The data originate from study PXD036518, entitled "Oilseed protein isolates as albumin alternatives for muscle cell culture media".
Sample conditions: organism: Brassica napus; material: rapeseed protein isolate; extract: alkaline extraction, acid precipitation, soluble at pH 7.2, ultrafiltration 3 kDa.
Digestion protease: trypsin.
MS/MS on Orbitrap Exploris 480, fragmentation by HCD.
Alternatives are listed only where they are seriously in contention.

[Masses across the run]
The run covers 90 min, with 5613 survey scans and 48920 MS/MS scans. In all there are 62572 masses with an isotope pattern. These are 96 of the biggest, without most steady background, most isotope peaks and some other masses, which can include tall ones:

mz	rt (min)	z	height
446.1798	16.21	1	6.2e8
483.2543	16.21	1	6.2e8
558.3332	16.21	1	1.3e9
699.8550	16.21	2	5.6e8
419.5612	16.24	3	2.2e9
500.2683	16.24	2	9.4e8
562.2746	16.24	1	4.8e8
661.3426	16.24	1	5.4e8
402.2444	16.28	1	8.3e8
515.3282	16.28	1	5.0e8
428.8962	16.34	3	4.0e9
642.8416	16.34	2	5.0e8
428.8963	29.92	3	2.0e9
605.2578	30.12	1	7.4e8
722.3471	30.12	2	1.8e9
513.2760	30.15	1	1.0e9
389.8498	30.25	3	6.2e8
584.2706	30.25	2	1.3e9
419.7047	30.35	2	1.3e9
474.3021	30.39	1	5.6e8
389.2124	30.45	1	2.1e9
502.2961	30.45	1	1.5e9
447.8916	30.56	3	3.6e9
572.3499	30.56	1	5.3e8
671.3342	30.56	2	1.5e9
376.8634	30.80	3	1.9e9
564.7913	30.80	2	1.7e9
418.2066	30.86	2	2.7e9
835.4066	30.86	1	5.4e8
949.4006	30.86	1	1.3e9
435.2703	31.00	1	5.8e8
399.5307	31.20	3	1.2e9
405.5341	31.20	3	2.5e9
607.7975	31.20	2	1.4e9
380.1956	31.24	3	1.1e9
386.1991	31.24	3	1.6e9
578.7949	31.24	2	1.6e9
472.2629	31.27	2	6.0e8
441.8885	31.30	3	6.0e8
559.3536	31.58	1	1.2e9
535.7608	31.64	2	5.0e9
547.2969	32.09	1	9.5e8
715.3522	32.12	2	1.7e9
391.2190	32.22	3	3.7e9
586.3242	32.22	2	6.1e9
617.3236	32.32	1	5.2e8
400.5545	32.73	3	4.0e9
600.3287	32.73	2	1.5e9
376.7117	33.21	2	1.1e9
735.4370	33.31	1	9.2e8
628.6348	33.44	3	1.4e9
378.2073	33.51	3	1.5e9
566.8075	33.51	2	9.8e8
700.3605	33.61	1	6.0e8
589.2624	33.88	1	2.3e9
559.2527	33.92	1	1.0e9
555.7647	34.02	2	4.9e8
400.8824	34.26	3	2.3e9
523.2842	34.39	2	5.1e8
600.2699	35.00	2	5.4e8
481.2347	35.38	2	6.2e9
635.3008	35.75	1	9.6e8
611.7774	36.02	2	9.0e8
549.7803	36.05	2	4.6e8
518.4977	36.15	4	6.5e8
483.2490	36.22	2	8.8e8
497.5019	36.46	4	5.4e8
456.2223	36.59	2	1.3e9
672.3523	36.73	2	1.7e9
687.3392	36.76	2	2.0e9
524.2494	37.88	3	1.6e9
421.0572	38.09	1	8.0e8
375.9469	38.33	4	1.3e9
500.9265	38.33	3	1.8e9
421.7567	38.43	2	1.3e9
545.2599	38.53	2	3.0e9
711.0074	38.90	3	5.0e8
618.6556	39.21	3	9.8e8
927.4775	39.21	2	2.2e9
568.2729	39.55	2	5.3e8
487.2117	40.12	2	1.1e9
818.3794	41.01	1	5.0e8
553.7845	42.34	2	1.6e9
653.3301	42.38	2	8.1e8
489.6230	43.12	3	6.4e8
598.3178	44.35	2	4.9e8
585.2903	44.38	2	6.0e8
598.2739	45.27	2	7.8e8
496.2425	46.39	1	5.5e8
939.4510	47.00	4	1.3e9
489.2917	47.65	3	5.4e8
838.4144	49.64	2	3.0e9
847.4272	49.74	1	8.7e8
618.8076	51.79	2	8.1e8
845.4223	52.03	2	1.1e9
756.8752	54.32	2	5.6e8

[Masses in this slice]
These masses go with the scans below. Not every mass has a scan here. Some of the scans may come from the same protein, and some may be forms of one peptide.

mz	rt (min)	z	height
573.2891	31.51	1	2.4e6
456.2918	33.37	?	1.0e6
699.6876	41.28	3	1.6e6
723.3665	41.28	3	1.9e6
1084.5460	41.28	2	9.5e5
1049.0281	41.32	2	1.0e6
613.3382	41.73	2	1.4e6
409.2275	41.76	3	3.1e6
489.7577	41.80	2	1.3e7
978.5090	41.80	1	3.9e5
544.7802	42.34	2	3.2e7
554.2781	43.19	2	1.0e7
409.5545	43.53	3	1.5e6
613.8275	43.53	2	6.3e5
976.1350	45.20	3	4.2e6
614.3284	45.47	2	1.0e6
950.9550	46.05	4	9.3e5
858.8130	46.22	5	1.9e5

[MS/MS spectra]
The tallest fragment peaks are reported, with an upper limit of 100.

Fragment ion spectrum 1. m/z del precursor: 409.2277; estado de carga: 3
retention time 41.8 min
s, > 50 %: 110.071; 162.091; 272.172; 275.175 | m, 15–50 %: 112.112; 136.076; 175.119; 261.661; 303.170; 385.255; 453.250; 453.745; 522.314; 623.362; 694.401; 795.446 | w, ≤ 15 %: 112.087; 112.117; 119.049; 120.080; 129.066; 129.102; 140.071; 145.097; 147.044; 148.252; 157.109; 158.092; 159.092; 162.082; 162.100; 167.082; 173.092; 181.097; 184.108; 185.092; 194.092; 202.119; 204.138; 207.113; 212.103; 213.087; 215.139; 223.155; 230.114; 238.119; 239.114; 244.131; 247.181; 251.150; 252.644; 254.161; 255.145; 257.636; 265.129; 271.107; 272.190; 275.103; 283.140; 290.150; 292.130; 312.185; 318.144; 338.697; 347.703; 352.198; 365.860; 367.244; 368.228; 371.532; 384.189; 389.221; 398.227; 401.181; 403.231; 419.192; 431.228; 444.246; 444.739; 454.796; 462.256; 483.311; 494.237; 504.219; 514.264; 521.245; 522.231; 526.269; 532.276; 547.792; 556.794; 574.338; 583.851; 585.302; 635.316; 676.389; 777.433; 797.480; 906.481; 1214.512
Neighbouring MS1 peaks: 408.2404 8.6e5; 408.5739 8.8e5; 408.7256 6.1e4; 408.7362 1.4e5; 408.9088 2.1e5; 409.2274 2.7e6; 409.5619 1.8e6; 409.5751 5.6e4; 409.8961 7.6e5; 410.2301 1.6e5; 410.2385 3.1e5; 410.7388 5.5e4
Best match: (+26.02)-IYQTATHLPR (prob. 0.85)
Protein: a variant or close relative of Napin (NAP1, P17333)
Annotated peaks:
mz,ion
110.071,Imm-H
112.087,Imm-R-NH3
112.112,a(1)
136.076,Imm-Y
145.097,int(TA-CO)
157.109,y(1)-H2O
158.092,y(1)-NH3
173.092,int(TA)
175.119,y(1)
202.119,int(QT-CO)
212.103,int(QT-H2O)
223.155,int(HL-CO)
230.114,int(QT)
239.114,int(TH)
251.150,int(HL)
254.161,y(2)-H2O
255.145,y(2)-NH3
261.661,y(4)²⁺
272.172,y(2)
275.175,a(2)
292.130,int(YQ)
303.170,b(2)
312.185,y(5)²⁺
338.697,y(6)-H2O²⁺
347.703,y(6)²⁺
352.198,int(THL)
367.244,y(3)-H2O
368.228,y(3)-NH3
385.255,y(3)
389.221,y(7)-H2O²⁺
398.227,y(7)²⁺
431.228,b(3)
453.250,y(8)-H2O²⁺
453.745,y(8)-NH3²⁺
462.256,y(8)²⁺
514.264,b(4)-H2O
522.314,y(4)
532.276,b(4)
585.302,b(5)-H2O
623.362,y(5)
676.389,y(6)-H2O
694.401,y(6)
777.433,y(7)-H2O
795.446,y(7)
906.481,y(8)-NH3

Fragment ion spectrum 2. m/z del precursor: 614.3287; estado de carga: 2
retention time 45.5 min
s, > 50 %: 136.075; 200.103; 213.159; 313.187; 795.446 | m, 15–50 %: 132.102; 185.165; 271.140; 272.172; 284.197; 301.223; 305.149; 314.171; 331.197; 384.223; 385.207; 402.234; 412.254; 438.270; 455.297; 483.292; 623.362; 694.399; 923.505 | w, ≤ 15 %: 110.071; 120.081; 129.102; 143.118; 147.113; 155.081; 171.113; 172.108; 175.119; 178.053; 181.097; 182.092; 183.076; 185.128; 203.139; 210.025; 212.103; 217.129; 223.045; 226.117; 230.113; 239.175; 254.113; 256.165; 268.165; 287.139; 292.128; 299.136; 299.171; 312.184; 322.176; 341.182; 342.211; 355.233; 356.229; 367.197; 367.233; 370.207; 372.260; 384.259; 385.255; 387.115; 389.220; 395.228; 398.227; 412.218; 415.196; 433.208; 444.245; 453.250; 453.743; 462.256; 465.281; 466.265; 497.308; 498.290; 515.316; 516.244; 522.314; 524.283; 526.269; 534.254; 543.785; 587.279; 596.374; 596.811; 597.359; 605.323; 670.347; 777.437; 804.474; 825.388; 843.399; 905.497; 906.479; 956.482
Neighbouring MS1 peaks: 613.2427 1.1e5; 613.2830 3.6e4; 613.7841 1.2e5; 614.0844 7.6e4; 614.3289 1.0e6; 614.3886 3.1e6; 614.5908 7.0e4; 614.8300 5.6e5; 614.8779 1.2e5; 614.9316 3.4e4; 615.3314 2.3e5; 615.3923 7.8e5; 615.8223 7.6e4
Relative to scan 1, the neutral mass is about 1.98 Da heavier. The peaks in common include that scan's y(3), y(4), y(5), y(5)²⁺, y(6), y(7), y(7)²⁺ and y(8)²⁺. Moved by the same mass: scan 1's b(2) to 305.149, b(3) to 433.208, b(4) to 534.254.
Best match: (+27.99)-IYQTATHLPR (prob. 0.70)
Protein: a variant or close relative of Napin (NAP1, P17333), if the peptide is right
Annotated peaks:
mz,ion
110.071,Imm-H
136.075,Imm-Y
175.119,y(1)
272.172,y(2)
287.139,b(2)-H2O
305.149,b(2)
312.184,y(5)²⁺
385.255,y(3)
389.220,y(7)-H2O²⁺
398.227,y(7)²⁺
415.196,b(3)-H2O
433.208,b(3)
453.250,y(8)-H2O²⁺
453.743,y(8)-NH3²⁺
462.256,y(8)²⁺
516.244,b(4)-H2O
522.314,y(4)
534.254,b(4)
543.785,y(9)²⁺
587.279,b(5)-H2O
605.323,p-H2O²⁺
623.362,y(5)
694.399,y(6)
777.437,y(7)-H2O
795.446,y(7)
825.388,b(7)-H2O
843.399,b(7)
905.497,y(8)-H2O
906.479,y(8)-NH3
923.505,y(8)
956.482,b(8)

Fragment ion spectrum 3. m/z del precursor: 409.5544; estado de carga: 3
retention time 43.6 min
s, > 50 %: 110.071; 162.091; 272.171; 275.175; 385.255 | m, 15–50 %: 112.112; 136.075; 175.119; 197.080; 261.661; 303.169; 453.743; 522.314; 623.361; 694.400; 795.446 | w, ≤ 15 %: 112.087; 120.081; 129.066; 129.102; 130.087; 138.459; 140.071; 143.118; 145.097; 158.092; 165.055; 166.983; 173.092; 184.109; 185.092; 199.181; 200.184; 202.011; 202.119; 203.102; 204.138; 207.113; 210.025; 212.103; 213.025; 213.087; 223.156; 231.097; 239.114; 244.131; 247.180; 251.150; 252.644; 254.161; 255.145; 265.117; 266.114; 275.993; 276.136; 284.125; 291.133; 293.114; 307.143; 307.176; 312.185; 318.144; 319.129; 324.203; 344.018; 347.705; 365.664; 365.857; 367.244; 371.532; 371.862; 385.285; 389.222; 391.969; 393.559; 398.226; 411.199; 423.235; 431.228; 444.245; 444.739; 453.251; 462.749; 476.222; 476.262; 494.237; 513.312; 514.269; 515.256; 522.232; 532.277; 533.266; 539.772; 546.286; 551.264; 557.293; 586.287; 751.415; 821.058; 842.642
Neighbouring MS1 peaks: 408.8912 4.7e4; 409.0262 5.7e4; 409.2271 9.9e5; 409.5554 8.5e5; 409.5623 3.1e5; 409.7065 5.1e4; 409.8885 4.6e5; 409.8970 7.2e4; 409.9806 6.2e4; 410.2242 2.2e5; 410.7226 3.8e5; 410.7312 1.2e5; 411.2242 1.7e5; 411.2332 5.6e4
Best match: (+26.02)-IYETATHLPR (prob. 0.85)
Protein: a variant or close relative of Napin (NAP1, P17333)
Annotated peaks:
mz,ion
110.071,Imm-H
112.087,Imm-R-NH3
112.112,a(1)
136.075,Imm-Y
145.097,int(TA-CO)
158.092,y(1)-NH3
173.092,int(TA)
175.119,y(1)
203.102,int(ET-CO)
213.087,int(ET-H2O)
223.156,int(HL-CO)
231.097,int(ET)
239.114,int(TH)
251.150,int(HL)
254.161,y(2)-H2O
255.145,y(2)-NH3
261.661,y(4)²⁺
265.117,int(YE-CO)
272.171,y(2)
275.175,a(2)
293.114,int(YE)
303.169,b(2)
312.185,y(5)²⁺
347.705,y(6)²⁺
367.244,y(3)-H2O
385.255,y(3)
389.222,y(7)-H2O²⁺
398.226,y(7)²⁺
411.199,int(TATH)
423.235,int(ATHL)
453.743,y(8)-H2O²⁺
462.749,y(8)²⁺
522.314,y(4)
586.287,b(5)-H2O
623.361,y(5)
694.400,y(6)
795.446,y(7)

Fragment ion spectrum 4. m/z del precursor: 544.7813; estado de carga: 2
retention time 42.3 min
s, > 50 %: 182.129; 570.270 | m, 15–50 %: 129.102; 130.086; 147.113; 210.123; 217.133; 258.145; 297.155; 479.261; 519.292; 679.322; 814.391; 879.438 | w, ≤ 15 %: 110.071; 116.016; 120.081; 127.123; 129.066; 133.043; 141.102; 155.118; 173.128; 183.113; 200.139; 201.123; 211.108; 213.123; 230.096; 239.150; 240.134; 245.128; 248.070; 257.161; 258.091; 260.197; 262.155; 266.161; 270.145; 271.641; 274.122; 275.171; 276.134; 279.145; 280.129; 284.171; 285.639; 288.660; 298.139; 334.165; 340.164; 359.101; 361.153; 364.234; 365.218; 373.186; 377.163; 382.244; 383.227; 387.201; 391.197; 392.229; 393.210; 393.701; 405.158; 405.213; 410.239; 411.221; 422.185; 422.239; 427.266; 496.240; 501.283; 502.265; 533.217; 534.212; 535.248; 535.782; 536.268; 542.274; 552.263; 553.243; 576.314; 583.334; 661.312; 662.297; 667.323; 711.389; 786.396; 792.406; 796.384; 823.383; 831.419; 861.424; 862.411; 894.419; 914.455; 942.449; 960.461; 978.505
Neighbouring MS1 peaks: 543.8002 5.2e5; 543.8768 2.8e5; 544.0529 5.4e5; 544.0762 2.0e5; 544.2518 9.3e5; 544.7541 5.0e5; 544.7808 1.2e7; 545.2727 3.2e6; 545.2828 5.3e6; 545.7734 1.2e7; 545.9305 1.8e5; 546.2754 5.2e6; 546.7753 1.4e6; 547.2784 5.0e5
Best match: not identified

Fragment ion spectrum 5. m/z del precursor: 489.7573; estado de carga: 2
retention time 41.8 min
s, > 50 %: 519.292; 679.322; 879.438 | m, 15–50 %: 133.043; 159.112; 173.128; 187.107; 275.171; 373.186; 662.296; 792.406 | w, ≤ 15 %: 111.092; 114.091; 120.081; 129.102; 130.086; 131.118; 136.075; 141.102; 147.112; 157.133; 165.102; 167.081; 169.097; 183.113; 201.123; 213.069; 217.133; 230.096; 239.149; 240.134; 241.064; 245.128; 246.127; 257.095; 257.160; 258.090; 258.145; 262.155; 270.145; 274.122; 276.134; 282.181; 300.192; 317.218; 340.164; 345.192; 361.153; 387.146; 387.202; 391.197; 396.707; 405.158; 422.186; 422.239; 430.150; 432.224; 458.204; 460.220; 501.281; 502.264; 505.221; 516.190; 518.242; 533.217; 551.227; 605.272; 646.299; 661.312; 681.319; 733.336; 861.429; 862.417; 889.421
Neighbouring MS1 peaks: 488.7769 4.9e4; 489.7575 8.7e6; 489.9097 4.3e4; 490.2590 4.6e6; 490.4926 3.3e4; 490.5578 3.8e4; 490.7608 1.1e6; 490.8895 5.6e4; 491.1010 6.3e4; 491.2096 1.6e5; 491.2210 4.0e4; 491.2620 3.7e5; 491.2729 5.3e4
Best match: VSIC(+57.02)PFQK (prob. 0.99)
Protein: a variant or close relative of Napin (NAP1, P17333)
Annotated peaks:
mz,ion
120.081,Imm-F
129.102,y(1)-H2O
130.086,y(1)-NH3
133.043,Imm-C(cam)
147.112,y(1)
159.112,a(2)
169.097,b(2)-H2O
173.128,int(SI-CO)
183.113,int(SI-H2O)
187.107,b(2)
201.123,int(SI)
217.133,int(PF-CO)
230.096,int(C(+57.02)P-CO)
245.128,int(PF)
246.127,int(IC(+57.02)-CO)
257.160,y(2)-H2O
258.090,int(C(+57.02)P)
258.145,y(2)-NH3
274.122,int(IC(+57.02))
275.171,y(2)
276.134,int(FQ)
282.181,b(3)-H2O
300.192,b(3)
340.164,y(5)²⁺
361.153,int(SIC(+57.02))
373.186,int(PFQ)
396.707,y(6)²⁺
405.158,int(C(+57.02)PF)
422.239,y(3)
432.224,a(4)
458.204,int(SIC(+57.02)P)
460.220,b(4)
501.281,y(4)-H2O
502.264,y(4)-NH3
518.242,int(IC(+57.02)PF)
519.292,y(4)
533.217,int(C(+57.02)PFQ)
662.296,y(5)-NH3
679.322,y(5)
792.406,y(6)
861.429,y(7)-H2O
862.417,y(7)-NH3
879.438,y(7)

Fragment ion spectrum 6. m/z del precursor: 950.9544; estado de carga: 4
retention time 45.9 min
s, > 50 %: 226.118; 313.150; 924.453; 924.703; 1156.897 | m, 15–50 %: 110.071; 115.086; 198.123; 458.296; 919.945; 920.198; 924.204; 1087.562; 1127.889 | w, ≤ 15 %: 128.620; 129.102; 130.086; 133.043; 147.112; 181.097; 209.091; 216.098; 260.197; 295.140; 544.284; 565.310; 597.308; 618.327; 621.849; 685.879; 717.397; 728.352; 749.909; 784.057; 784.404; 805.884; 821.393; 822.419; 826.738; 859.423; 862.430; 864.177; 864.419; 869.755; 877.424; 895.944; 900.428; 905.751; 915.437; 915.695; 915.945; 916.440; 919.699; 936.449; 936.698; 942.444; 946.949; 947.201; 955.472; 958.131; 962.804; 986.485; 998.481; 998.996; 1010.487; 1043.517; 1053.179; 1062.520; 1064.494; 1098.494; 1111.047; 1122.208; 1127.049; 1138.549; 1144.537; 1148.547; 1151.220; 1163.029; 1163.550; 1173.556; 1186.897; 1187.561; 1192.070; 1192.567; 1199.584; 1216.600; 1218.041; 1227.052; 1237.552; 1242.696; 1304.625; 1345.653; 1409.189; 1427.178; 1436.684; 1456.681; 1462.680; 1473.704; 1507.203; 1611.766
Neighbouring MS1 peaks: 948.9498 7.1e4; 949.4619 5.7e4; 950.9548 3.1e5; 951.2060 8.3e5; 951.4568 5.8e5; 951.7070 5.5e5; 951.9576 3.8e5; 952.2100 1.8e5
Best match: unknown

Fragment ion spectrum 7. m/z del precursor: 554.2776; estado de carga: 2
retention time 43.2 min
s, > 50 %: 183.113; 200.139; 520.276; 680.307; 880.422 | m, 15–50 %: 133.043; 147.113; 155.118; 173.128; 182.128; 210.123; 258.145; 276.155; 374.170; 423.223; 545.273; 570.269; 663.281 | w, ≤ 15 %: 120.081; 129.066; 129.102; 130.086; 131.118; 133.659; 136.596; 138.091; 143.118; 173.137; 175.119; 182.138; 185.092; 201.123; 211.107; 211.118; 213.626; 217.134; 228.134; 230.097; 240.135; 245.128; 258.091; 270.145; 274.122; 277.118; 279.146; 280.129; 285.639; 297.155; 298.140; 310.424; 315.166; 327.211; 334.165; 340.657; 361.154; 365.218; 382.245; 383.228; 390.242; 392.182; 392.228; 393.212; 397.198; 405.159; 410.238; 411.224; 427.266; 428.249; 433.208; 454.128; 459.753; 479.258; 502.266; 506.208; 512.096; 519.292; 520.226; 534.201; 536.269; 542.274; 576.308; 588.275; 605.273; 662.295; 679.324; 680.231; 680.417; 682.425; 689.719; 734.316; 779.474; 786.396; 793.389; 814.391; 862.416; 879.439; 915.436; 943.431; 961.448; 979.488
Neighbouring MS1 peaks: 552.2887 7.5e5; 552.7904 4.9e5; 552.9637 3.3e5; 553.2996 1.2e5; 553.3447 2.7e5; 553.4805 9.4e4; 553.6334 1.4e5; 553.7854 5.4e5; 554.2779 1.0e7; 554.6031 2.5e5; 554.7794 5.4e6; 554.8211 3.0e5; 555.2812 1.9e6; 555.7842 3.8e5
Best match: QVSIC(+57.02)PFQ(+0.98)K (prob. 0.99)
Protein: a variant or close relative of Napin (NAP1, P17333)
Annotated peaks:
mz,ion
120.081,Imm-F
129.102,y(1)-H2O
130.086,y(1)-NH3
133.043,Imm-C(cam)
147.113,y(1)
173.128,int(SI-CO)
183.113,int(SI-H2O)
200.139,a(2)
201.123,int(SI)
210.123,b(2)-H2O
211.107,b(2)-NH3
217.134,int(PF-CO)
228.134,b(2)
230.097,int(C(+57.02)P-CO)
245.128,int(PF)
258.091,int(C(+57.02)P)
258.145,y(2)-H2O
274.122,int(IC(+57.02))
276.155,y(2)
277.118,int(FQ(+0.98))
297.155,b(3)-H2O
298.140,b(3)-NH3
315.166,b(3)
340.657,y(5)²⁺
361.154,int(SIC(+57.02))
374.170,int(PFQ(+0.98))
397.198,y(6)²⁺
405.159,int(C(+57.02)PF)
410.238,b(4)-H2O
411.224,b(4)-NH3
423.223,y(3)
428.249,b(4)
502.266,y(4)-H2O
520.276,y(4)
534.201,int(C(+57.02)PFQ(+0.98))
545.273,p-H2O²⁺
570.269,b(5)-H2O
588.275,b(5)
663.281,y(5)-NH3
680.307,y(5)
793.389,y(6)
814.391,b(7)-H2O
862.416,y(7)-H2O
880.422,y(7)
943.431,b(8)-H2O
961.448,b(8)
979.488,y(8)

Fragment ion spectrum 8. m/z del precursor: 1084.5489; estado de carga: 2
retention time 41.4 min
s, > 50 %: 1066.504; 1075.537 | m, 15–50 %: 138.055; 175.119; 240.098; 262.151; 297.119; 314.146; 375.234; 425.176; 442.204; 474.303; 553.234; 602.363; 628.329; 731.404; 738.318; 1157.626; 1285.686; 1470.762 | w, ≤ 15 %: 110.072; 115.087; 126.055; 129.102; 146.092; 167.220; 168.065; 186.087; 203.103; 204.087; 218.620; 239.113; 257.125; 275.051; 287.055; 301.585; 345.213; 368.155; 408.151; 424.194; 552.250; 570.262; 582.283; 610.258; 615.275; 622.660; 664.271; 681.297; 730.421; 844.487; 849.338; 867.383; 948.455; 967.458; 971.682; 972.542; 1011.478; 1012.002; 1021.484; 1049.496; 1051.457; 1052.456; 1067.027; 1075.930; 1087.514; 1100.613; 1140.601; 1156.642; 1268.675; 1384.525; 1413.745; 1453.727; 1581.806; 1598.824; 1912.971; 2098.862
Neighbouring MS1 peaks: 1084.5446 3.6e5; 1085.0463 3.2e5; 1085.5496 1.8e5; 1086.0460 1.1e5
Best match: QQGQQQGQQGQQLQ(+0.98)QVISR (prob. 0.95)
Protein: a variant or close relative of Napin (NAP1, P17333)
Annotated peaks:
mz,ion
175.119,y(1)
186.087,int(QG)
239.113,b(2)-H2O
240.098,b(2)-NH3
257.125,b(2)
262.151,y(2)
297.119,b(3)-NH3
314.146,b(3)
375.234,y(3)
424.194,b(4)-H2O
425.176,b(4)-NH3
442.204,b(4)
474.303,y(4)
552.250,b(5)-H2O
553.234,b(5)-NH3
570.262,b(5)
602.363,y(5)
681.297,b(6)-NH3
731.404,y(6)
738.318,b(7)-NH3
844.487,y(7)
972.542,y(8)
1012.002,y(18)-NH3²⁺
1051.457,b(10)-NH3
1052.456,b(10)-NH3+i
1075.537,p-H2O²⁺
1100.613,y(9)
1140.601,y(10)-NH3
1157.626,y(10)
1285.686,y(11)
1413.745,y(12)
1453.727,y(13)-NH3
1470.762,y(13)
1581.806,y(14)-NH3
1598.824,y(14)

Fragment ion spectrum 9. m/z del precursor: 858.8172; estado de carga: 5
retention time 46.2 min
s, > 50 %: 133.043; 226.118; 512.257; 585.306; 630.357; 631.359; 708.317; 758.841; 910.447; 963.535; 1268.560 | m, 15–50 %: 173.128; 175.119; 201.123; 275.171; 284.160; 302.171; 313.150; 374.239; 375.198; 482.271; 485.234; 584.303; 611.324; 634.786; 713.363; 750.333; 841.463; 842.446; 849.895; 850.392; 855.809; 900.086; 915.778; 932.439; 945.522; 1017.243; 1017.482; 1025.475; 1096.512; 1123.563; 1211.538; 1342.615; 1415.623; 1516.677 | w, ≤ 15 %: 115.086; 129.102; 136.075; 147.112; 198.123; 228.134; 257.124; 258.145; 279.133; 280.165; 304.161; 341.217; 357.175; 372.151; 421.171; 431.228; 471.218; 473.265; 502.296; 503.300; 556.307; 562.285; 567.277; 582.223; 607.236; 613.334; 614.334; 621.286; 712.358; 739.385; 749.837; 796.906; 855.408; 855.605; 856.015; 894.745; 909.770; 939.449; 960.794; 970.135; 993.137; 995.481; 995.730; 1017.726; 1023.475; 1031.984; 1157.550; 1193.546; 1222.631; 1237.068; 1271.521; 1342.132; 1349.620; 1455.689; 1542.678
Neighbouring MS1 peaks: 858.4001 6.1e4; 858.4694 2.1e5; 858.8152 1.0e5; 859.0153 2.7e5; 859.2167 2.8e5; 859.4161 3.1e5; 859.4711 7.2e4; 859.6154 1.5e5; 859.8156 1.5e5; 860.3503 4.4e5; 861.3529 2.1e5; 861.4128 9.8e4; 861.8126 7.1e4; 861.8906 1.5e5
Best match: unassigned

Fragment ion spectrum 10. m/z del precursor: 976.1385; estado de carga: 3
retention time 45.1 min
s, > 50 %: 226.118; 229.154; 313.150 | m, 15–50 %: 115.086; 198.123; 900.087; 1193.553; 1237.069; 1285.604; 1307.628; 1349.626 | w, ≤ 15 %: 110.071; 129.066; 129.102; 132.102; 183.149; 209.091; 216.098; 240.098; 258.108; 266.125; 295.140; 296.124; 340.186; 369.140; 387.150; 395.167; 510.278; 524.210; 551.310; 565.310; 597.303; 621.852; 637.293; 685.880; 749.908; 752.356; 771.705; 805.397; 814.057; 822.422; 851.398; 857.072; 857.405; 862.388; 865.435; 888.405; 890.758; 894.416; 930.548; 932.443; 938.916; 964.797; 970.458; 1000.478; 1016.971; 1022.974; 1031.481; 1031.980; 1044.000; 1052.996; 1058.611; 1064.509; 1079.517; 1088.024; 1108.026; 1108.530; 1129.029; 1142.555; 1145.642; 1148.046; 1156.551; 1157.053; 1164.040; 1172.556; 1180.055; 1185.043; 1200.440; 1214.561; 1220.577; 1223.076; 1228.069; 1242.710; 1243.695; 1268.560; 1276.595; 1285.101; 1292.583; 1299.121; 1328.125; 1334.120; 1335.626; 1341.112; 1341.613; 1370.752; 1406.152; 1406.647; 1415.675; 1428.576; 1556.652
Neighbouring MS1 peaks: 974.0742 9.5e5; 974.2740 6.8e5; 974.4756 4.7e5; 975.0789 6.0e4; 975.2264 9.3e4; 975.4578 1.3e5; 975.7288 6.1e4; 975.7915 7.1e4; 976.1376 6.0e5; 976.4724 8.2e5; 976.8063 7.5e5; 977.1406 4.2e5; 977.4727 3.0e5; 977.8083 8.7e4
Best match: PQSPQQRPPLLQQC(+57.02)C(+57.02)NELHQEEPL (prob. 0.99)
Protein: a variant or close relative of Napin (NAP1, P17333)
Annotated peaks:
mz,ion
110.071,Imm-H
132.102,y(1)
198.123,a(2)
209.091,b(2)-NH3
216.098,int(QS)
226.118,b(2)
229.154,y(2)
240.098,int(QE-H2O)
258.108,int(QE)
266.125,int(HQ)
295.140,b(3)-H2O
296.124,b(3)-NH3
313.150,b(3)
340.186,y(3)-H2O
369.140,int(QEE-H2O)
387.150,int(QEE)
395.167,int(HQE)
510.278,int(PQQR)
524.210,int(HQEE)
565.310,b(10)²⁺
621.852,b(11)²⁺
685.880,b(12)²⁺
749.908,b(13)²⁺
752.356,y(6)
805.397,b(7)-NH3
822.422,b(7)
865.435,y(7)
970.458,p-NH3³⁺
1022.974,b(17)-NH3²⁺
1031.481,b(17)²⁺
1031.980,b(17)²⁺+i
1052.996,y(17)²⁺
1079.517,b(18)-NH3²⁺
1088.024,b(18)²⁺
1108.530,y(9)
1148.046,b(19)-NH3²⁺
1156.551,b(19)²⁺
1157.053,b(19)²⁺+i
1220.577,b(20)²⁺
1268.560,y(10)
1276.595,b(21)-NH3²⁺
1285.101,b(21)²⁺
1285.604,b(21)²⁺+i
1299.121,y(21)-NH3²⁺
1307.628,y(21)²⁺
1341.112,b(22)-NH3²⁺
1341.613,b(22)-NH3²⁺+i
1349.626,b(22)²⁺
1370.752,b(12)
1406.647,y(23)-NH3²⁺
1428.576,y(11)
1556.652,y(12)

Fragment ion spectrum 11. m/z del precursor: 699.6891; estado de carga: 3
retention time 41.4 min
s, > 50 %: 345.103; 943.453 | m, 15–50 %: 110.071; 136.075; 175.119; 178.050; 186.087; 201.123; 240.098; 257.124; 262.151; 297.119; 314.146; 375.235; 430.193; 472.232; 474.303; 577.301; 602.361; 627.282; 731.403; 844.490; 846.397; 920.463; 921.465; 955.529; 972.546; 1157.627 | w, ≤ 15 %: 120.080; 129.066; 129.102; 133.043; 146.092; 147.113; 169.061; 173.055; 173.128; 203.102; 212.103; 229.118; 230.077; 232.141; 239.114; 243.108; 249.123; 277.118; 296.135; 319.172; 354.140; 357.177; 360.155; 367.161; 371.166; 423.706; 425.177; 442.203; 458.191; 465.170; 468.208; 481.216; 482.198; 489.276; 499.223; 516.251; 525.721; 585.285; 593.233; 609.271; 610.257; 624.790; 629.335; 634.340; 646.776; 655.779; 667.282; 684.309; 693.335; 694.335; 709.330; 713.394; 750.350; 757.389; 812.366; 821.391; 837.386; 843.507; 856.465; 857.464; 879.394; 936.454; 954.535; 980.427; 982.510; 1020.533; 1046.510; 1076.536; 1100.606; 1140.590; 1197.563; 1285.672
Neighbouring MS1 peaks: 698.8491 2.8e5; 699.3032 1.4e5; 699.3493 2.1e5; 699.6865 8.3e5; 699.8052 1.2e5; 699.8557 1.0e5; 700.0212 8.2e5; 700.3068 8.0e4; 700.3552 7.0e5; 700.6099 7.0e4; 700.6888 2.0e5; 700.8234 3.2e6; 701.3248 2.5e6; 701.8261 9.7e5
Best match: QQGGQQGQQGQQLQ(+0.98)QVISR (prob. 0.98)
Protein: a variant or close relative of Napin (NAP1, P17333)
Annotated peaks:
mz,ion
175.119,y(1)
239.114,b(2)-H2O
240.098,b(2)-NH3
243.108,int(QGG)
257.124,b(2)
262.151,y(2)
296.135,b(3)-H2O
297.119,b(3)-NH3
314.146,b(3)
354.140,b(4)-NH3
357.177,int(Q(+0.98)QV)
371.166,b(4)
375.235,y(3)
442.203,int(QQGQ)
474.303,y(4)
481.216,b(5)-H2O
482.198,b(5)-NH3
499.223,b(5)
602.361,y(5)
609.271,b(6)-H2O
610.257,b(6)-NH3
627.282,b(6)
634.340,y(11)-H2O²⁺
667.282,b(7)-NH3
684.309,b(7)
713.394,y(6)-H2O
731.403,y(6)
812.366,b(8)
844.490,y(7)
954.535,y(8)-H2O
955.529,y(8)-NH3
972.546,y(8)
980.427,b(10)-NH3
1100.606,y(9)
1140.590,y(10)-NH3
1157.627,y(10)

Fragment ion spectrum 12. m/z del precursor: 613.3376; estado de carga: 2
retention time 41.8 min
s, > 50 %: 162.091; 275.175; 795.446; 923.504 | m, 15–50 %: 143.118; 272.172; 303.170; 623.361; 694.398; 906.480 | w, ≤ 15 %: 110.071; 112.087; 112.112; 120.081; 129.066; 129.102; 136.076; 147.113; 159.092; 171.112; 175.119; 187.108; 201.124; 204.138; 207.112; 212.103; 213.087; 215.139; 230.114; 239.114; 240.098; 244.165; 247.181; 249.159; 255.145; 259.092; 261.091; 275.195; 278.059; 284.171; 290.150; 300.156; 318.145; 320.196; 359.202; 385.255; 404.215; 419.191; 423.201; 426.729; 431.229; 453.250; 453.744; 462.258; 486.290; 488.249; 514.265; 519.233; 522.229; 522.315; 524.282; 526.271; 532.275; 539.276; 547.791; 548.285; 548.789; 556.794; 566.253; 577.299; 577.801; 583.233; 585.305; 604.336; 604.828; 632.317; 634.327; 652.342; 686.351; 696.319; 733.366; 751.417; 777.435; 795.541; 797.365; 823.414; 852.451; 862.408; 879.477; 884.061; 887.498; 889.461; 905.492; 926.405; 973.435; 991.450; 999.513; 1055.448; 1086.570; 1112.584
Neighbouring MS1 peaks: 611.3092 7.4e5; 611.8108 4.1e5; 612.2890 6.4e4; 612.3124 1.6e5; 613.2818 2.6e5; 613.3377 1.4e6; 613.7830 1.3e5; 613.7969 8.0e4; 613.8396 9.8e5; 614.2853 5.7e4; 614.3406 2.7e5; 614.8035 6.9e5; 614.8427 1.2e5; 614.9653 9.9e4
Best match: (+26.02)-IYQTATHLPR (prob. 0.30)
Protein: a variant or close relative of Napin (NAP1, P17333), if the peptide is right
Annotated peaks:
mz,ion
110.071,Imm-H
112.087,Imm-R-NH3
112.112,a(1)
136.076,Imm-Y
175.119,y(1)
212.103,int(QT-H2O)
230.114,int(QT)
239.114,int(TH)
255.145,y(2)-NH3
272.172,y(2)
275.175,a(2)
303.170,b(2)
385.255,y(3)
431.229,b(3)
453.250,y(8)-H2O²⁺
453.744,y(8)-NH3²⁺
462.258,y(8)²⁺
514.265,b(4)-H2O
522.315,y(4)
532.275,b(4)
585.305,b(5)-H2O
604.336,p-H2O²⁺
604.828,p-NH3²⁺
623.361,y(5)
686.351,b(6)-H2O
694.398,y(6)
777.435,y(7)-H2O
795.446,y(7)
823.414,b(7)-H2O
905.492,y(8)-H2O
906.480,y(8)-NH3
923.504,y(8)
1086.570,y(9)

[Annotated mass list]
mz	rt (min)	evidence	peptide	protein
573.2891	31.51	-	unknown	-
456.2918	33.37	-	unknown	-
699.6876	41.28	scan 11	QQGGQQGQQGQQLQ(+0.98)QVISR	a variant or close relative of NAP1
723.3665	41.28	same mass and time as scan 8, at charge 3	QQGQQQGQQGQQLQ(+0.98)QVISR	a variant or close relative of NAP1
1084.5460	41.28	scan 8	QQGQQQGQQGQQLQ(+0.98)QVISR	a variant or close relative of NAP1
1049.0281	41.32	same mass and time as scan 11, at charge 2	QQGGQQGQQGQQLQ(+0.98)QVISR	a variant or close relative of NAP1
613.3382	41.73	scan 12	(+26.02)-IYQTATHLPR (only a guess)	a variant or close relative of NAP1, if the peptide is right
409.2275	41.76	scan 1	(+26.02)-IYQTATHLPR	a variant or close relative of NAP1
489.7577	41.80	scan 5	VSIC(+57.02)PFQK	a variant or close relative of NAP1
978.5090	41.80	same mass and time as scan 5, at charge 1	VSIC(+57.02)PFQK	a variant or close relative of NAP1
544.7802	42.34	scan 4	unknown	-
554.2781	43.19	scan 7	QVSIC(+57.02)PFQ(+0.98)K	a variant or close relative of NAP1
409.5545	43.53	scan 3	(+26.02)-IYETATHLPR	a variant or close relative of NAP1
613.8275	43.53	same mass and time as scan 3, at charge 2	(+26.02)-IYETATHLPR	a variant or close relative of NAP1
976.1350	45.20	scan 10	PQSPQQRPPLLQQC(+57.02)C(+57.02)NELHQEEPL	a variant or close relative of NAP1
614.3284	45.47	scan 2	(+27.99)-IYQTATHLPR (uncertain)	a variant or close relative of NAP1, if the peptide is right
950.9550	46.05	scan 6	unknown	-
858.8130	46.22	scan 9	unknown	-

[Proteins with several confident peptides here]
- Scans 1, 3, 5, 7, 8, 10 and 11: 7 peptides of Napin (NAP1, P17333) or of its close relatives. Scans 2 and 12 may belong here too.